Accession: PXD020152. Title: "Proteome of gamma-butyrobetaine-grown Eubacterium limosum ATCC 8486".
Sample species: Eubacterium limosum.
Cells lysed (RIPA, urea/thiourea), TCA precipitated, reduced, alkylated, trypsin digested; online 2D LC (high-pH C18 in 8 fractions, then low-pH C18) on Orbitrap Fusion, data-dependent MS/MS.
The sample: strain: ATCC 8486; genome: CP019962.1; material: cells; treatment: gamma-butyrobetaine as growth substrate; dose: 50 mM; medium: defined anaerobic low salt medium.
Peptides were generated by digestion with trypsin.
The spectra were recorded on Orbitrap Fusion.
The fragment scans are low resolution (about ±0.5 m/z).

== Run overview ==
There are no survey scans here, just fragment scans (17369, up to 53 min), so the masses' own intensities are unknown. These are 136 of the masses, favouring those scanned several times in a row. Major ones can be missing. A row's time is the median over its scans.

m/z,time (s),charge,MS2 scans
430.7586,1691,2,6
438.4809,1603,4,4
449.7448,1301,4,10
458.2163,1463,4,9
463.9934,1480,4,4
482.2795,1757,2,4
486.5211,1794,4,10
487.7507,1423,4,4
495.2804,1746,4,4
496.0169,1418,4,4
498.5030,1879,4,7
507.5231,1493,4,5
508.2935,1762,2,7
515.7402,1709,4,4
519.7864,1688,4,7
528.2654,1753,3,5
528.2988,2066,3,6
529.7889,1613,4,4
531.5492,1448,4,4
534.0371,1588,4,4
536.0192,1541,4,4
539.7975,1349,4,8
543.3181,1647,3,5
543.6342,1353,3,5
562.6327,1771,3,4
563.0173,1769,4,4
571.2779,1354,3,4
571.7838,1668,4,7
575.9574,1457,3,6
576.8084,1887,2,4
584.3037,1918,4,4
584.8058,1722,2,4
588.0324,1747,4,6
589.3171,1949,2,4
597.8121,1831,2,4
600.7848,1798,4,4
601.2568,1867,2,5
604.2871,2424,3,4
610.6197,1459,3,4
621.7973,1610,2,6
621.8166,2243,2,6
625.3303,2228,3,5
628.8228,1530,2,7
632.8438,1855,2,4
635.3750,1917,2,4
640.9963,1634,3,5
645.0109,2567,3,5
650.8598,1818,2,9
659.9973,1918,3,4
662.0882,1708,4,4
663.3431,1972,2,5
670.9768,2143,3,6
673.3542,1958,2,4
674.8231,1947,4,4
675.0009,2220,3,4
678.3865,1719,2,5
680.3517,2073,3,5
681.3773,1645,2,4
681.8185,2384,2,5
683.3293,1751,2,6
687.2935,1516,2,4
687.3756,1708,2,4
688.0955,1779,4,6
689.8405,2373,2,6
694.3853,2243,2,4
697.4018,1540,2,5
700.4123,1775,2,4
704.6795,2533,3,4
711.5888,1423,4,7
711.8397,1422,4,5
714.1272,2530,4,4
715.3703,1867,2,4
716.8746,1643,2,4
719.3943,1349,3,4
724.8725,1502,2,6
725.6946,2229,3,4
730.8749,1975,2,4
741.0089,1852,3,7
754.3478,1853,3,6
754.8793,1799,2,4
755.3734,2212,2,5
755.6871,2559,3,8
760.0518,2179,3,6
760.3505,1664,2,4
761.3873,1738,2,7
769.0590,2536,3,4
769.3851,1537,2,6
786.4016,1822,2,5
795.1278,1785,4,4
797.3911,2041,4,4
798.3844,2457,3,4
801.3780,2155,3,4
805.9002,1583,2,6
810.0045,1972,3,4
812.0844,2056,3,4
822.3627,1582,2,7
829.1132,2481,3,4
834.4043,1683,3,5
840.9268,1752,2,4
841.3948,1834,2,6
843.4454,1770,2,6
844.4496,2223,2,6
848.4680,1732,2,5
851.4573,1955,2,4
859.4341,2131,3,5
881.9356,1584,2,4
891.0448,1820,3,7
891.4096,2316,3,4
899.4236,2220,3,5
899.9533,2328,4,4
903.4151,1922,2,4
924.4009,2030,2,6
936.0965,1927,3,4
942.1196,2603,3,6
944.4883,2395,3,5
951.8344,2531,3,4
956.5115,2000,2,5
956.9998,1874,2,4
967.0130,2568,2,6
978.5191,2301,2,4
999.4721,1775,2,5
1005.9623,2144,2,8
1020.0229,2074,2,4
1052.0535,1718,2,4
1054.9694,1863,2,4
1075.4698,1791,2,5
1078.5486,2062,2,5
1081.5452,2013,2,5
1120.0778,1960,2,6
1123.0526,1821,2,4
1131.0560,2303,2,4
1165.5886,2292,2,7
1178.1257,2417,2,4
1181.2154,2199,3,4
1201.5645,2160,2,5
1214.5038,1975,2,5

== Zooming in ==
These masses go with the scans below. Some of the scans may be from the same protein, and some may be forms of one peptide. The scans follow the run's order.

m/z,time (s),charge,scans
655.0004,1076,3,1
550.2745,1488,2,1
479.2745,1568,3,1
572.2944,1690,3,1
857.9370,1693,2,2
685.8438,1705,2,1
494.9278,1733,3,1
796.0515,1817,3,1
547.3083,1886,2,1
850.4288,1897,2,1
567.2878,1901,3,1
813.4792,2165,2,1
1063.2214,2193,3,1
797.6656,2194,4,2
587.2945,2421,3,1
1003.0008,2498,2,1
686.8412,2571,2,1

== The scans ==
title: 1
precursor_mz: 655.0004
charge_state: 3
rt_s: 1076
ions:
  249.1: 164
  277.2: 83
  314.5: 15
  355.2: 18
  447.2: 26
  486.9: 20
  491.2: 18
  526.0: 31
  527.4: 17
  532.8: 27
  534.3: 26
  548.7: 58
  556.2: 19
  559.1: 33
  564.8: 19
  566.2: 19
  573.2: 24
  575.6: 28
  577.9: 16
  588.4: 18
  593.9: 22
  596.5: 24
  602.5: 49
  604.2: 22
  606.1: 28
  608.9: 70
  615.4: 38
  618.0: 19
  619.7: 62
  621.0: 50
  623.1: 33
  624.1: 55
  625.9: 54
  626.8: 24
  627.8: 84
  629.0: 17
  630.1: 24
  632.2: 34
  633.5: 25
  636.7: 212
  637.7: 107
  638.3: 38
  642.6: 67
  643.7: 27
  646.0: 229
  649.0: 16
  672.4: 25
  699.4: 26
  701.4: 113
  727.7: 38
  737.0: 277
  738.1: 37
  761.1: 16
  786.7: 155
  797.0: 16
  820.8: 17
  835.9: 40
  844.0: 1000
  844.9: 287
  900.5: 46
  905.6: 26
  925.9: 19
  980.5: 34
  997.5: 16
Ranked matches: {"YIDVAFTGVDHVDLEAAK": "99%"}
Protein: Hydroxyacid dehydrogenase (B2M23_02585, A0AAC9W1Y3)
What each peak is: {"548.7": "y10 2+", "627.8": "y12 2+", "701.4": "y13 2+", "737.0": "y14 2+", "786.7": "y15 2+", "844.0": "y16 2+", "277.2": "b2", "249.1": "a2"}

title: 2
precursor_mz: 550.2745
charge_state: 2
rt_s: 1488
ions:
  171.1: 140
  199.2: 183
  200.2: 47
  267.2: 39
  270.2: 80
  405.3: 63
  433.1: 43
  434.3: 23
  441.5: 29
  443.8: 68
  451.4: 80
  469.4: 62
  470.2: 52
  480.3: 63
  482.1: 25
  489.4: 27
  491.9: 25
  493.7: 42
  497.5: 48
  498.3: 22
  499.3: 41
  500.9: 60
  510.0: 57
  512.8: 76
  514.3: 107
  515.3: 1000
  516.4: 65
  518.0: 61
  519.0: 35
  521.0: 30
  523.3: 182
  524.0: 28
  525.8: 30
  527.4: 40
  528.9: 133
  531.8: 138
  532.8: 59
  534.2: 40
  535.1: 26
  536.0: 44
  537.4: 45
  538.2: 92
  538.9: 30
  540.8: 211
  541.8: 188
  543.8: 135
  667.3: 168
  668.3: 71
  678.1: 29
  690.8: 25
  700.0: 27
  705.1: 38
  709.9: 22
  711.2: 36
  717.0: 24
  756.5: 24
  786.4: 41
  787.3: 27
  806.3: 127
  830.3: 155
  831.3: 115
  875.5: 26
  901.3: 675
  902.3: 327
Ranked matches: {"VVAYN(deam)GFGSGK": "45%", "none of these": "55%"}
Protein: Hydroxyacid dehydrogenase (B2M23_02585, A0AAC9W1Y3), if the peptide is right
What each peak is: {"667.3": "y7", "830.3": "y8", "901.3": "y9", "451.4": "y9 2+", "199.2": "b2", "270.2": "b3", "433.1": "b4", "534.2": "y6-H2O", "171.1": "a2", "405.3": "a4", "668.3": "y7 M+1", "902.3": "y9 M+1"}

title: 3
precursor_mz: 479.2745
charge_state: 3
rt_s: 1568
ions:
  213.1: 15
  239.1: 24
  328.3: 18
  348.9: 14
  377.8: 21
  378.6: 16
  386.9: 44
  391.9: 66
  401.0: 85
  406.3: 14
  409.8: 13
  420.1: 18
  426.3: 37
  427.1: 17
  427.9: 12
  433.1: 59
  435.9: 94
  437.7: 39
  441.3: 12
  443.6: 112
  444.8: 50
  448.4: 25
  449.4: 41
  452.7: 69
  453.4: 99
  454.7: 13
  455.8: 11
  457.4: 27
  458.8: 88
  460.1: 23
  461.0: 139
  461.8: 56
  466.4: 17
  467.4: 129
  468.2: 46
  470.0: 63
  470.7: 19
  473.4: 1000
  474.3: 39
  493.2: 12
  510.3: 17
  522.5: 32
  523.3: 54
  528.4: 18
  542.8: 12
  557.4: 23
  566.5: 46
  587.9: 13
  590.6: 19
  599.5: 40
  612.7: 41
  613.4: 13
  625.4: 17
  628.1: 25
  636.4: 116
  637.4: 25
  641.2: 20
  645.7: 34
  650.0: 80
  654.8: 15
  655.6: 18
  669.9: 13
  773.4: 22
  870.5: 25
Ranked matches: {"HTIITPHIAFASK": "99%"}
Protein: Hydroxyacid dehydrogenase (B2M23_02585, A0AAC9W1Y3)
What each peak is: {"523.3": "y5", "636.4": "y6", "870.5": "y8", "435.9": "y8 2+", "599.5": "y11 2+", "650.0": "y12 2+", "239.1": "b2", "401.0": "b7 2+", "457.4": "b8 2+", "473.4": "p-H2O 3+", "637.4": "y6 M+1"}

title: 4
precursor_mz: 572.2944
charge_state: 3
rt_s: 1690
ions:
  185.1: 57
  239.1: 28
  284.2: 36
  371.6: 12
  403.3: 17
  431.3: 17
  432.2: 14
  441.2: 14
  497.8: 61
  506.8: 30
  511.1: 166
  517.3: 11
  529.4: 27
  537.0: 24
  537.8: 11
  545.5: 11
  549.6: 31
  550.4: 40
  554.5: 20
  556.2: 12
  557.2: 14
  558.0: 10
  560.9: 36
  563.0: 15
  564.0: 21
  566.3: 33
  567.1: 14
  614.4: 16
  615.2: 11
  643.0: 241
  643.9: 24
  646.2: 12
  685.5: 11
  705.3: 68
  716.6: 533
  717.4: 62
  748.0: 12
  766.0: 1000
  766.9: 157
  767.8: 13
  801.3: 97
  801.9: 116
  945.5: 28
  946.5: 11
Ranked matches: {"IAVFGESHIDEVAAEK": "99%"}
Protein: Iron-sulfur cluster carrier protein (B2M23_16630, A0AAC9QWX4)
What each peak is: {"643.0": "y12 2+", "716.6": "y13 2+", "766.0": "y14 2+", "511.1": "y14 3+", "801.3": "y15 2+", "185.1": "b2", "284.2": "b3", "566.3": "p-H2O 3+"}

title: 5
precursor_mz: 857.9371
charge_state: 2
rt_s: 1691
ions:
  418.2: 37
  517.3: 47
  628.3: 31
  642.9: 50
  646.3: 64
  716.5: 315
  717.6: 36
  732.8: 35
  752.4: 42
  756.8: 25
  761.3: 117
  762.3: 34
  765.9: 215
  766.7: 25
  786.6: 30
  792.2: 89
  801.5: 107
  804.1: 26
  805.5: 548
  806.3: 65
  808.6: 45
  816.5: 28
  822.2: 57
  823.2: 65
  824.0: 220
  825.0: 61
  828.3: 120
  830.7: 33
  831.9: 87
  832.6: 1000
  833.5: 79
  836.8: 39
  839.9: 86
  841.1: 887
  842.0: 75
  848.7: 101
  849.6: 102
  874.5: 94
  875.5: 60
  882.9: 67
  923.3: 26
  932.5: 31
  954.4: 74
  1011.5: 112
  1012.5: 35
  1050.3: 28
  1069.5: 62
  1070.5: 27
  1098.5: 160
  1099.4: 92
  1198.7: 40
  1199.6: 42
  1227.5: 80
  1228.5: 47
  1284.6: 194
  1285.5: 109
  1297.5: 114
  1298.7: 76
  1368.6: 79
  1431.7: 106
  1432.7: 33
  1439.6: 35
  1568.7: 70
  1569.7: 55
Same neutral mass as scan 4, in a different charge state and at about the same time. The peaks in common include that scan's y12 2+, y13 2+, y14 2+ and y15 2+.
Ranked matches: {"IAVFGESHIDEVAAEK": "99%"}
Protein: Iron-sulfur cluster carrier protein (B2M23_16630, A0AAC9QWX4)
What each peak is: {"418.2": "y4", "517.3": "y5", "646.3": "y6", "761.3": "y7", "874.5": "y8", "1011.5": "y9", "1098.5": "y10", "1227.5": "y11", "1284.6": "y12", "642.9": "y12 2+", "1431.7": "y13", "716.5": "y13 2+", "765.9": "y14 2+", "801.5": "y15 2+", "954.4": "b9", "1069.5": "b10", "1198.7": "b11", "1297.5": "b12", "1368.6": "b13", "1439.6": "b14", "1568.7": "b15", "628.3": "y6-H2O", "848.7": "p-H2O 2+", "762.3": "y7 M+1", "875.5": "y8 M+1", "1012.5": "y9 M+1", "1070.5": "b10 M+1", "1099.4": "y10 M+1", "1228.5": "y11 M+1", "1285.5": "y12 M+1", "1298.7": "b12 M+1", "1432.7": "y13 M+1", "1569.7": "b15 M+1"}

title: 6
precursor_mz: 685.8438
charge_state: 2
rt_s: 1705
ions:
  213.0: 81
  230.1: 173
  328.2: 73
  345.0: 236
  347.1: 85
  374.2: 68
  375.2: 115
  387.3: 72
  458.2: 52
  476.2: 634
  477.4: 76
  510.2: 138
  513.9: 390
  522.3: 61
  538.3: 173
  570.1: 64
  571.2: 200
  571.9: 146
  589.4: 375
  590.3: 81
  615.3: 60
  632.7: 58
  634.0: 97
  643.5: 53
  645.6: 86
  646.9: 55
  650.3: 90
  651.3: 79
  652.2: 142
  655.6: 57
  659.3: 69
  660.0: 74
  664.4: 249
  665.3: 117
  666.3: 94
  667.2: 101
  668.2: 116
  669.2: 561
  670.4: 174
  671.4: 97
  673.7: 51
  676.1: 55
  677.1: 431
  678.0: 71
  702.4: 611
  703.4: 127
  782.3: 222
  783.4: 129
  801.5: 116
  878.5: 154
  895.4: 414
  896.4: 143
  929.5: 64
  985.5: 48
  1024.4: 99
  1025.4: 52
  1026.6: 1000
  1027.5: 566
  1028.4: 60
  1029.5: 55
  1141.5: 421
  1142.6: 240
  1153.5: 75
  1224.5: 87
Ranked matches: {"NDDPQVLIEEAK": "99%"}
Protein: Hydroxyacid dehydrogenase (B2M23_02585, A0AAC9W1Y3)
What each peak is: {"347.1": "y3", "476.2": "y4", "589.4": "y5", "702.4": "y6", "801.5": "y7", "929.5": "y8", "1026.6": "y9", "513.9": "y9 2+", "1141.5": "y10", "230.1": "b2", "345.0": "b3", "570.1": "b5", "669.2": "b6", "782.3": "b7", "895.4": "b8", "1024.4": "b9", "1153.5": "b10", "1224.5": "b11", "458.2": "y4-H2O", "213.0": "b2-NH3", "652.2": "b6-NH3", "878.5": "b8-NH3", "571.2": "y5-H2O or y10 2+", "677.1": "p-H2O 2+", "477.4": "y4 M+1", "590.3": "y5 M+1", "703.4": "y6 M+1", "896.4": "b8 M+1", "1025.4": "b9 M+1", "1027.5": "y9 M+1", "1142.6": "y10 M+1"}

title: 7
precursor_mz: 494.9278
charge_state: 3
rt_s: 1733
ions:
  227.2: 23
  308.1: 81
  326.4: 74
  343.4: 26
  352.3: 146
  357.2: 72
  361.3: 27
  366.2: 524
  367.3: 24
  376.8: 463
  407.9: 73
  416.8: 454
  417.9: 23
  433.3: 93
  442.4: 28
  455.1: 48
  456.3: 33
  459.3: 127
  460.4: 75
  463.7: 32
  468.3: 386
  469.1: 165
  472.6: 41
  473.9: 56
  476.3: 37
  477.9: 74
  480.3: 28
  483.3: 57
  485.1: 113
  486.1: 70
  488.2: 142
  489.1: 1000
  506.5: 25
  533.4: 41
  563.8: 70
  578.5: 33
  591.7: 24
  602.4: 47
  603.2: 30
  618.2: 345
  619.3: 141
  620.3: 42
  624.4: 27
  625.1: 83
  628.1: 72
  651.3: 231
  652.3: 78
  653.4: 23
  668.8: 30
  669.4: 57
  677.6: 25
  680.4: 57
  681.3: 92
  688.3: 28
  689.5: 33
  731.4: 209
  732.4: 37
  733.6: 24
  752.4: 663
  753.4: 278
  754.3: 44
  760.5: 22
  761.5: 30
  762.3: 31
Ranked matches: {"NKPDYITYMPLK": "99%"}
Protein: Hydroxyacid dehydrogenase (B2M23_02585, A0AAC9W1Y3)
What each peak is: {"357.2": "y3", "488.2": "y4", "651.3": "y5", "752.4": "y6", "376.8": "y6 2+", "433.3": "y7 2+", "618.2": "b5", "731.4": "b6", "366.2": "b6 2+", "416.8": "b7 2+", "668.8": "b11 2+", "489.1": "p-H2O 3+", "619.3": "b5 M+1", "652.3": "y5 M+1", "732.4": "b6 M+1", "753.4": "y6 M+1"}

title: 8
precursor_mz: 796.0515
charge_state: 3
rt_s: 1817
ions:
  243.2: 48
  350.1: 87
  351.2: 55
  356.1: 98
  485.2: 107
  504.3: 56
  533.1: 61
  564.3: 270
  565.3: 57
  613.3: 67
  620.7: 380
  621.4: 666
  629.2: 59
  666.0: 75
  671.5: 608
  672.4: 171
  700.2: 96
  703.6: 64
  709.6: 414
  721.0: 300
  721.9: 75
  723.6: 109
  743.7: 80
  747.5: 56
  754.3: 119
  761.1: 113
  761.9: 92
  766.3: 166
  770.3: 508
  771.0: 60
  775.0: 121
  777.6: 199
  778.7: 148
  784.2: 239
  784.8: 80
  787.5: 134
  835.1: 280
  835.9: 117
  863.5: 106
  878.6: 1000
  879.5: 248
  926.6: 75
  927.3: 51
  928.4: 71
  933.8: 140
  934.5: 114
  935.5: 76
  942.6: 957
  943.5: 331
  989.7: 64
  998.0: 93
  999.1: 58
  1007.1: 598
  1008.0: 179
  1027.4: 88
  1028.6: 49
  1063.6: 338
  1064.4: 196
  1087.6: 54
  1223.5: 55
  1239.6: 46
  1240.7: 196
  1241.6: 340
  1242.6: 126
Ranked matches: {"EMLEQSDIVTLHC(cam)PLTEQSR": "99%"}
Protein: Hydroxyacid dehydrogenase (B2M23_02585, A0AAC9W1Y3)
What each peak is: {"564.3": "y9 2+", "1240.7": "y10", "620.7": "y10 2+", "671.5": "y11 2+", "721.0": "y12 2+", "777.6": "y13 2+", "835.1": "y14 2+", "878.6": "y15 2+", "942.6": "y16 2+", "1007.1": "y17 2+", "1063.6": "y18 2+", "709.6": "y18 3+", "934.5": "b16 2+", "998.0": "y17-H2O 2+", "243.2": "b2-H2O", "356.1": "b3-H2O", "485.2": "b4-H2O", "613.3": "b5-H2O", "700.2": "b6-H2O", "928.4": "b8-H2O", "1027.4": "b9-H2O", "1241.6": "b11-H2O", "1242.6": "b11-H2O M+1"}

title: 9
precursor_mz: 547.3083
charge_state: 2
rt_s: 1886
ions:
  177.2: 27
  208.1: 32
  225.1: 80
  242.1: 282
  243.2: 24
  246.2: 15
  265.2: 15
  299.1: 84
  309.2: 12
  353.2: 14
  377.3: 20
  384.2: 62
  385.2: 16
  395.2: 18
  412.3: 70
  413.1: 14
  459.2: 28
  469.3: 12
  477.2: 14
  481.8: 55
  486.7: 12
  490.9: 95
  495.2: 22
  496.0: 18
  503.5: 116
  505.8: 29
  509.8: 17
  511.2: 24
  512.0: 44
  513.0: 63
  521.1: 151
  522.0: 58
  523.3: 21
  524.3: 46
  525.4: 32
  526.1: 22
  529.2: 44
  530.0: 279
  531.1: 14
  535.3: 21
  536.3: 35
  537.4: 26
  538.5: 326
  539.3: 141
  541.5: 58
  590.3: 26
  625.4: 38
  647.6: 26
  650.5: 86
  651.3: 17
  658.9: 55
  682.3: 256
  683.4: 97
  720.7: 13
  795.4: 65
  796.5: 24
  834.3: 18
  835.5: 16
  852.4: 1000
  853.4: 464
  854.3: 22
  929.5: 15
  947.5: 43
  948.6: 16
Ranked matches: {"LQGLGTFMVK": "99%"}
Protein: Helix-turn-helix transcriptional regulator (B2M23_18825, A0AAC9QXM9)
What each peak is: {"377.3": "y3", "524.3": "y4", "625.4": "y5", "682.3": "y6", "795.4": "y7", "852.4": "y8", "490.9": "y9 2+", "242.1": "b2", "299.1": "b3", "412.3": "b4", "947.5": "b9", "225.1": "b2-NH3", "384.2": "a4", "538.5": "p-H2O 2+", "413.1": "b4 M+1", "683.4": "y6 M+1", "796.5": "y7 M+1", "853.4": "y8 M+1", "948.6": "b9 M+1"}

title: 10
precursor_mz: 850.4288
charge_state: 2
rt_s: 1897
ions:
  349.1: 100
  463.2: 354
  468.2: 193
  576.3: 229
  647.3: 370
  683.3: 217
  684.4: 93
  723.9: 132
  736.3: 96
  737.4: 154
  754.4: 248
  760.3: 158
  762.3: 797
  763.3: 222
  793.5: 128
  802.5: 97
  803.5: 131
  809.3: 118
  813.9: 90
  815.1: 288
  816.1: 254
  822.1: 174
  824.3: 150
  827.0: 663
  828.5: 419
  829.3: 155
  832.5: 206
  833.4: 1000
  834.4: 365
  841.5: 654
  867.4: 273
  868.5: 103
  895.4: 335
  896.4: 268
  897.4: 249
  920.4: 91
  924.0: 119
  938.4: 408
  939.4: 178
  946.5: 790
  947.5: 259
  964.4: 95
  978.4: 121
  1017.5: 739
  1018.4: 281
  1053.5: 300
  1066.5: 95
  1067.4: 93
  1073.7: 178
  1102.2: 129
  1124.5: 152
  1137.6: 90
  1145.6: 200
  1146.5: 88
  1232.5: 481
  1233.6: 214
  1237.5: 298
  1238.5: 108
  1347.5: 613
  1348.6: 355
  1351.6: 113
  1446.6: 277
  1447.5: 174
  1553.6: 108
Ranked matches: {"GPVVDSQALADALNSDK": "99%"}
Protein: Hydroxyacid dehydrogenase (B2M23_02585, A0AAC9W1Y3)
What each peak is: {"349.1": "y3", "463.2": "y4", "576.3": "y5", "647.3": "y6", "762.3": "y7", "833.4": "y8", "946.5": "y9", "1017.5": "y10", "1145.6": "y11", "1232.5": "y12", "1347.5": "y13", "1446.6": "y14", "723.9": "y14 2+", "822.1": "y16 2+", "468.2": "b5", "683.3": "b7", "754.4": "b8", "867.4": "b9", "938.4": "b10", "1053.5": "b11", "1124.5": "b12", "1237.5": "b13", "1351.6": "b14", "1553.6": "b16", "736.3": "b8-H2O", "737.4": "b8-NH3", "920.4": "b10-H2O", "841.5": "p-H2O 2+", "684.4": "b7 M+1", "763.3": "y7 M+1", "834.4": "y8 M+1", "868.5": "b9 M+1", "939.4": "b10 M+1", "947.5": "y9 M+1", "1018.4": "y10 M+1", "1146.5": "y11 M+1", "1233.6": "y12 M+1", "1238.5": "b13 M+1", "1348.6": "y13 M+1", "1447.5": "y14 M+1"}

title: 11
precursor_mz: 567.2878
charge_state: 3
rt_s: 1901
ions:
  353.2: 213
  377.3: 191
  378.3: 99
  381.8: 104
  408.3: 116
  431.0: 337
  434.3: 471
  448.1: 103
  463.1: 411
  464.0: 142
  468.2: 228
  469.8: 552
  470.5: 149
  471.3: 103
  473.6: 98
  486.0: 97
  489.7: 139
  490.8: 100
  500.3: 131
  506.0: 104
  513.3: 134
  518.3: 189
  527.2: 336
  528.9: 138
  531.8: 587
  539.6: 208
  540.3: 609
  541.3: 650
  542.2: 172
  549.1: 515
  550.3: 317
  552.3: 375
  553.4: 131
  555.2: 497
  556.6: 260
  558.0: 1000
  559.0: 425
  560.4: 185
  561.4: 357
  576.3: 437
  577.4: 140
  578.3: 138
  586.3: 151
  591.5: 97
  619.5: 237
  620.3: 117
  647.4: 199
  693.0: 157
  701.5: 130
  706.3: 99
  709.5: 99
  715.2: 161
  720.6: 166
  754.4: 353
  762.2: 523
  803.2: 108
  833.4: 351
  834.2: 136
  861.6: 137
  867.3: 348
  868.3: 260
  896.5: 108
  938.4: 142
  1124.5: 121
The same neutral mass as scan 10, at another charge and at about the same time. Recurring here: that scan's b9, b10, b12, y4, y5, y6, y7 and y8.
Ranked matches: {"GPVVDSQALADALNSDK": "99%"}
Protein: Hydroxyacid dehydrogenase (B2M23_02585, A0AAC9W1Y3)
What each peak is: {"463.1": "y4", "576.3": "y5", "647.4": "y6", "762.2": "y7", "381.8": "y7 2+", "833.4": "y8", "473.6": "y9 2+", "353.2": "b4", "468.2": "b5", "555.2": "b6", "754.4": "b8", "867.3": "b9", "434.3": "b9 2+", "938.4": "b10", "469.8": "b10 2+", "527.2": "b11 2+", "1124.5": "b12", "619.5": "b13 2+", "518.3": "b11-H2O 2+", "561.4": "p-H2O 3+", "464.0": "y4 M+1", "577.4": "y5 M+1", "834.2": "y8 M+1"}

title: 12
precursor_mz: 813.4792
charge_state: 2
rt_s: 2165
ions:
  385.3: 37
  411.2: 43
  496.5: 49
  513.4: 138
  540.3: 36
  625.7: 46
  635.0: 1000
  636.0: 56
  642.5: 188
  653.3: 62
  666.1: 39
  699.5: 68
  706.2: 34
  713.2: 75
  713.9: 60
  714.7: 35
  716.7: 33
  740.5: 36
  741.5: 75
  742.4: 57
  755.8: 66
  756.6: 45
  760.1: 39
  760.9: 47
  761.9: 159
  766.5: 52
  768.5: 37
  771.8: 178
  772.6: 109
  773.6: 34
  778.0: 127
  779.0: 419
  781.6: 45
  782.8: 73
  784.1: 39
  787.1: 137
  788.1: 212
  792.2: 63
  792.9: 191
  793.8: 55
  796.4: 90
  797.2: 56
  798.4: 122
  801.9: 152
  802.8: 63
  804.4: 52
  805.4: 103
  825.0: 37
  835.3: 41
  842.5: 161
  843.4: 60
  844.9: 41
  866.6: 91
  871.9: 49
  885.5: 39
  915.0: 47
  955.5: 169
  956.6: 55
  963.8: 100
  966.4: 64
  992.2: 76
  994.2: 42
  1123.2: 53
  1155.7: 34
Ranked matches: {"DILESLITVEPLRK": "99%"}
Protein: Helix-turn-helix transcriptional regulator (B2M23_18825, A0AAC9QXM9)
What each peak is: {"513.4": "y4", "642.5": "y5", "741.5": "y6", "842.5": "y7", "955.5": "y8", "1155.7": "y10", "885.5": "b8", "540.3": "b5-H2O", "766.5": "b7-H2O", "843.4": "y7 M+1"}

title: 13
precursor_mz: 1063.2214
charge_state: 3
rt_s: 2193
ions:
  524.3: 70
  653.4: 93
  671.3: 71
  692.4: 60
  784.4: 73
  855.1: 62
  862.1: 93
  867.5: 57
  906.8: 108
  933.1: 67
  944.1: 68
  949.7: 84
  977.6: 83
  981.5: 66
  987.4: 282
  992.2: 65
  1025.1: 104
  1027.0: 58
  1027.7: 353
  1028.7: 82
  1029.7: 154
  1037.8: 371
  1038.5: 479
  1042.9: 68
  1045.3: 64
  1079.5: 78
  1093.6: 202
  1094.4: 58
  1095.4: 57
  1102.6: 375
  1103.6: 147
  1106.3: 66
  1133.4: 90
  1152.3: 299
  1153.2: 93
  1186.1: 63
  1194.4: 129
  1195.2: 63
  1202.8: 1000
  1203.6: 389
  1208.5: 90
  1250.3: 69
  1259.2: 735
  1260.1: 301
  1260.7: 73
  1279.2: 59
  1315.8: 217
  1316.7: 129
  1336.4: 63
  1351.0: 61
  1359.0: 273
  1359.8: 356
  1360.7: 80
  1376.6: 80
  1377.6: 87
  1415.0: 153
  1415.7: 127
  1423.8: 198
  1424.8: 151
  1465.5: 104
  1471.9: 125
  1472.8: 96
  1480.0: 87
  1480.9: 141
Ranked matches: {"DILESLITVEPLRKDEETEENFNINVK": "99%"}
Protein: Helix-turn-helix transcriptional regulator (B2M23_18825, A0AAC9QXM9)
What each peak is: {"977.6": "y8", "1465.5": "y12", "855.1": "y14 2+", "933.1": "y15 2+", "1037.8": "y17 2+", "1102.6": "y18 2+", "1152.3": "y19 2+", "1202.8": "y20 2+", "1259.2": "y21 2+", "1315.8": "y22 2+", "1359.0": "y23 2+", "906.8": "y23 3+", "1423.8": "y24 2+", "949.7": "y24 3+", "987.4": "y25 3+", "1025.1": "y26 3+", "671.3": "b6", "784.4": "b7", "1480.0": "b13", "862.1": "b15 2+", "1106.3": "b19 2+", "1471.9": "b25 2+", "1093.6": "y18-H2O 2+", "1250.3": "y21-H2O 2+", "653.4": "b6-H2O", "867.5": "b8-H2O", "1415.0": "b24 2+ or y24-H2O 2+"}

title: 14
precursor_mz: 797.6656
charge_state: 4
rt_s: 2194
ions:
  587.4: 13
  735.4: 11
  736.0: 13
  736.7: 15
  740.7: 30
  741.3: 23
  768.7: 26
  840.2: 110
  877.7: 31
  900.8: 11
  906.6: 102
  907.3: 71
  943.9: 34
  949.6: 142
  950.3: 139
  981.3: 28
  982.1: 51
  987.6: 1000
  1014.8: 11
The same neutral mass as scan 13, at another charge and at about the same time. Shared peaks include that scan's y23 3+, y24 3+ and y25 3+.
Ranked matches: {"DILESLITVEPLRKDEETEENFNINVK": "90%"}
Protein: Helix-turn-helix transcriptional regulator (B2M23_18825, A0AAC9QXM9)
What each peak is: {"768.7": "y19 3+", "840.2": "y21 3+", "877.7": "y22 3+", "906.6": "y23 3+", "949.6": "y24 3+", "987.6": "y25 3+", "740.7": "b13 2+", "982.1": "b17-H2O 2+"}

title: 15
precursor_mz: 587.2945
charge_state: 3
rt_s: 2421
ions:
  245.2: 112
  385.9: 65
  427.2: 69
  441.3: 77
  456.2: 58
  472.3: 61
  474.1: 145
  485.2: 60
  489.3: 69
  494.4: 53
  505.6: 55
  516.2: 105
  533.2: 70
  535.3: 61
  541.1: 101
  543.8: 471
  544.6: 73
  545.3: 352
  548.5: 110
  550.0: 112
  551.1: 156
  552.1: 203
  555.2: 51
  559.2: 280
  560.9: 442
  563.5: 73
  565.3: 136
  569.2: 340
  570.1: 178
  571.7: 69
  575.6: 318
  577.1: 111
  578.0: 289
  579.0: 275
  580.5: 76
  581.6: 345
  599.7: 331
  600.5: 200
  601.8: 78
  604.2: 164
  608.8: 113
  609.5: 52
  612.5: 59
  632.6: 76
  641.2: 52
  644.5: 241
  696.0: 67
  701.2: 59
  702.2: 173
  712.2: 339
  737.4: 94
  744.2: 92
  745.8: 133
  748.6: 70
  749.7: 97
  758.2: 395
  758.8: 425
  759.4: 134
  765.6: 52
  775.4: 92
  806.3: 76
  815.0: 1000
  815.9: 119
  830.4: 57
Ranked matches: {"NIETWMAGEQQNIIL": "90%"}
Protein: Hydroxyacid dehydrogenase (B2M23_02585, A0AAC9W1Y3)
What each peak is: {"245.2": "y2", "472.3": "y4", "600.5": "y5", "775.4": "b6", "702.2": "b12 2+", "758.8": "b13 2+", "815.0": "b14 2+", "441.3": "b4-NH3", "581.6": "p-H2O 3+"}

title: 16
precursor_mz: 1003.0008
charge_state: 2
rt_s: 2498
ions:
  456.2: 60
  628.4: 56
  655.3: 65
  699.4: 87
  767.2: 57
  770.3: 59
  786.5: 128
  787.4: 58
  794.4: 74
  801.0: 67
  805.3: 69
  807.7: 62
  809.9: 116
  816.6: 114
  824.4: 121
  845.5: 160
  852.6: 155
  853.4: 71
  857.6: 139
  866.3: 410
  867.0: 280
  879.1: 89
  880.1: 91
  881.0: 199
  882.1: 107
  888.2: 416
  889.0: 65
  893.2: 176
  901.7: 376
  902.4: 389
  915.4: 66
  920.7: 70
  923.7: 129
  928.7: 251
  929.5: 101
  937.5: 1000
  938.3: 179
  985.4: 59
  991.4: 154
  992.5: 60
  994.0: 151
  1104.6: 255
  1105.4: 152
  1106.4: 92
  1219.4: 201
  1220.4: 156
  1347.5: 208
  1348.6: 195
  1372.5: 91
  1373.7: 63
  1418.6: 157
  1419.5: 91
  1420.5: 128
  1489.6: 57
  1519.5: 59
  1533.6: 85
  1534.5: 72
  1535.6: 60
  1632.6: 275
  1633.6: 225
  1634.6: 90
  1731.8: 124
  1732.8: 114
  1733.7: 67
Ranked matches: {"IEDFKGDWLDGAADVVAAL": "99%"}
Protein: Iron-sulfur cluster carrier protein (B2M23_16630, A0AAC9QWX4)
What each peak is: {"786.5": "y9", "901.7": "y10", "1372.5": "y14", "824.4": "y16 2+", "805.3": "b7", "991.4": "b8", "1104.6": "b9", "1219.4": "b10", "1347.5": "b12", "1418.6": "b13", "1533.6": "b14", "767.2": "b14 2+", "1632.6": "b15", "1731.8": "b16", "866.3": "b16 2+", "902.4": "b17 2+", "937.5": "b18 2+ or y18-H2O 2+", "994.0": "p-H2O 2+", "992.5": "b8 M+1", "1105.4": "b9 M+1", "1220.4": "b10 M+1", "1348.6": "b12 M+1", "1373.7": "y14 M+1", "1419.5": "b13 M+1", "1534.5": "b14 M+1", "1633.6": "b15 M+1", "1732.8": "b16 M+1"}

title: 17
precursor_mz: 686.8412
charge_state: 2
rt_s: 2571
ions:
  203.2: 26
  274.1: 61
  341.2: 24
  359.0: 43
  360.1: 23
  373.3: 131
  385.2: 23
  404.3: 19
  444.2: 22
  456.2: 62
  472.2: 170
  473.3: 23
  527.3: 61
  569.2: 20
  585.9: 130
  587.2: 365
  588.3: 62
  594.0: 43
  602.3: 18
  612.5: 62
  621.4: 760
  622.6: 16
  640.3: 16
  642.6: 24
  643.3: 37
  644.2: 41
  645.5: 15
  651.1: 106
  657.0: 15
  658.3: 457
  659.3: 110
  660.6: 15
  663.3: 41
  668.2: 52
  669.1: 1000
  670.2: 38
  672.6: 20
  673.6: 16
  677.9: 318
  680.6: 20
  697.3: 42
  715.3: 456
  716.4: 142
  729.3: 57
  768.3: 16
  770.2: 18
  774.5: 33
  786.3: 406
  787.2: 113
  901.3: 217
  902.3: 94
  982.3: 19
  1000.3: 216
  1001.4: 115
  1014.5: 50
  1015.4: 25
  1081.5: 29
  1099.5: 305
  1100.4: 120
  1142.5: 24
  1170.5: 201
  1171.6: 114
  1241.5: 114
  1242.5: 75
Against scan 16, this peptide measures about 632.32 Da lighter. Moved by the same mass: that scan's b8 to 359.0 (b3 here), b12 to 715.3 (b7 here), b15 to 1000.3 (b10 here), b16 to 1099.5 (b11 here).
Ranked matches: {"GDWLDGAADVVAAL": "99%"}
Protein: Iron-sulfur cluster carrier protein (B2M23_16630, A0AAC9QWX4)
What each peak is: {"203.2": "y2", "274.1": "y3", "373.3": "y4", "658.3": "y7", "729.3": "y8", "1014.5": "y11", "359.0": "b3", "644.2": "b6", "715.3": "b7", "1000.3": "b10", "1099.5": "b11", "1170.5": "b12", "1241.5": "b13", "640.3": "y7-H2O", "341.2": "b3-H2O", "697.3": "b7-H2O", "982.3": "b10-H2O", "1081.5": "b11-H2O", "444.2": "a4", "1142.5": "a12", "472.2": "y5 or b4", "587.2": "y6 or b5", "786.3": "y9 or b8", "901.3": "b9 or y10", "677.9": "p-H2O 2+", "659.3": "y7 M+1", "716.4": "b7 M+1", "1001.4": "b10 M+1", "1015.4": "y11 M+1", "1100.4": "b11 M+1", "1171.6": "b12 M+1", "1242.5": "b13 M+1"}

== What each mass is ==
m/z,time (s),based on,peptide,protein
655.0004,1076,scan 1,YIDVAFTGVDHVDLEAAK,Hydroxyacid dehydrogenase (A0AAC9W1Y3)
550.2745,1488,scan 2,VVAYN(deam)GFGSGK (only a guess),"Hydroxyacid dehydrogenase (A0AAC9W1Y3), if the peptide is right"
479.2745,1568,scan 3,HTIITPHIAFASK,Hydroxyacid dehydrogenase (A0AAC9W1Y3)
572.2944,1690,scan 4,IAVFGESHIDEVAAEK,Iron-sulfur cluster carrier protein (A0AAC9QWX4)
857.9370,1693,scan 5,IAVFGESHIDEVAAEK,Iron-sulfur cluster carrier protein (A0AAC9QWX4)
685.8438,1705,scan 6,NDDPQVLIEEAK,Hydroxyacid dehydrogenase (A0AAC9W1Y3)
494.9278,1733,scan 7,NKPDYITYMPLK,Hydroxyacid dehydrogenase (A0AAC9W1Y3)
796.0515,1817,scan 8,EMLEQSDIVTLHC(cam)PLTEQSR,Hydroxyacid dehydrogenase (A0AAC9W1Y3)
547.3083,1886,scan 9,LQGLGTFMVK,Helix-turn-helix transcriptional regulator (A0AAC9QXM9)
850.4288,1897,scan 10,GPVVDSQALADALNSDK,Hydroxyacid dehydrogenase (A0AAC9W1Y3)
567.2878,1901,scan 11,GPVVDSQALADALNSDK,Hydroxyacid dehydrogenase (A0AAC9W1Y3)
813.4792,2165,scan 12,DILESLITVEPLRK,Helix-turn-helix transcriptional regulator (A0AAC9QXM9)
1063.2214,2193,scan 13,DILESLITVEPLRKDEETEENFNINVK,Helix-turn-helix transcriptional regulator (A0AAC9QXM9)
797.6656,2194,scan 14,DILESLITVEPLRKDEETEENFNINVK,Helix-turn-helix transcriptional regulator (A0AAC9QXM9)
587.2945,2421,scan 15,NIETWMAGEQQNIIL,Hydroxyacid dehydrogenase (A0AAC9W1Y3)
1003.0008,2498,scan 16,IEDFKGDWLDGAADVVAAL,Iron-sulfur cluster carrier protein (A0AAC9QWX4)
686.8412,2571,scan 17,GDWLDGAADVVAAL,Iron-sulfur cluster carrier protein (A0AAC9QWX4)

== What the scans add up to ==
- Scans 1, 3, 6, 7, 8, 10, 11 and 15: 7 peptides of Hydroxyacid dehydrogenase (B2M23_02585, A0AAC9W1Y3). These scans cover residues 36-47, 72-89, 181-212, 235-251, 277-289 and 302-316 of its 316 residues. Scan 2 may belong here too.
- Scans 4, 5, 16 and 17: 3 peptides of Iron-sulfur cluster carrier protein (B2M23_16630, A0AAC9QWX4). These scans cover residues 222-237 and 260-278 of its 278 residues.
- Scans 9, 12, 13 and 14: 3 peptides of Helix-turn-helix transcriptional regulator (B2M23_18825, A0AAC9QXM9). These scans cover residues 118-144 and 177-186 of its 215 residues.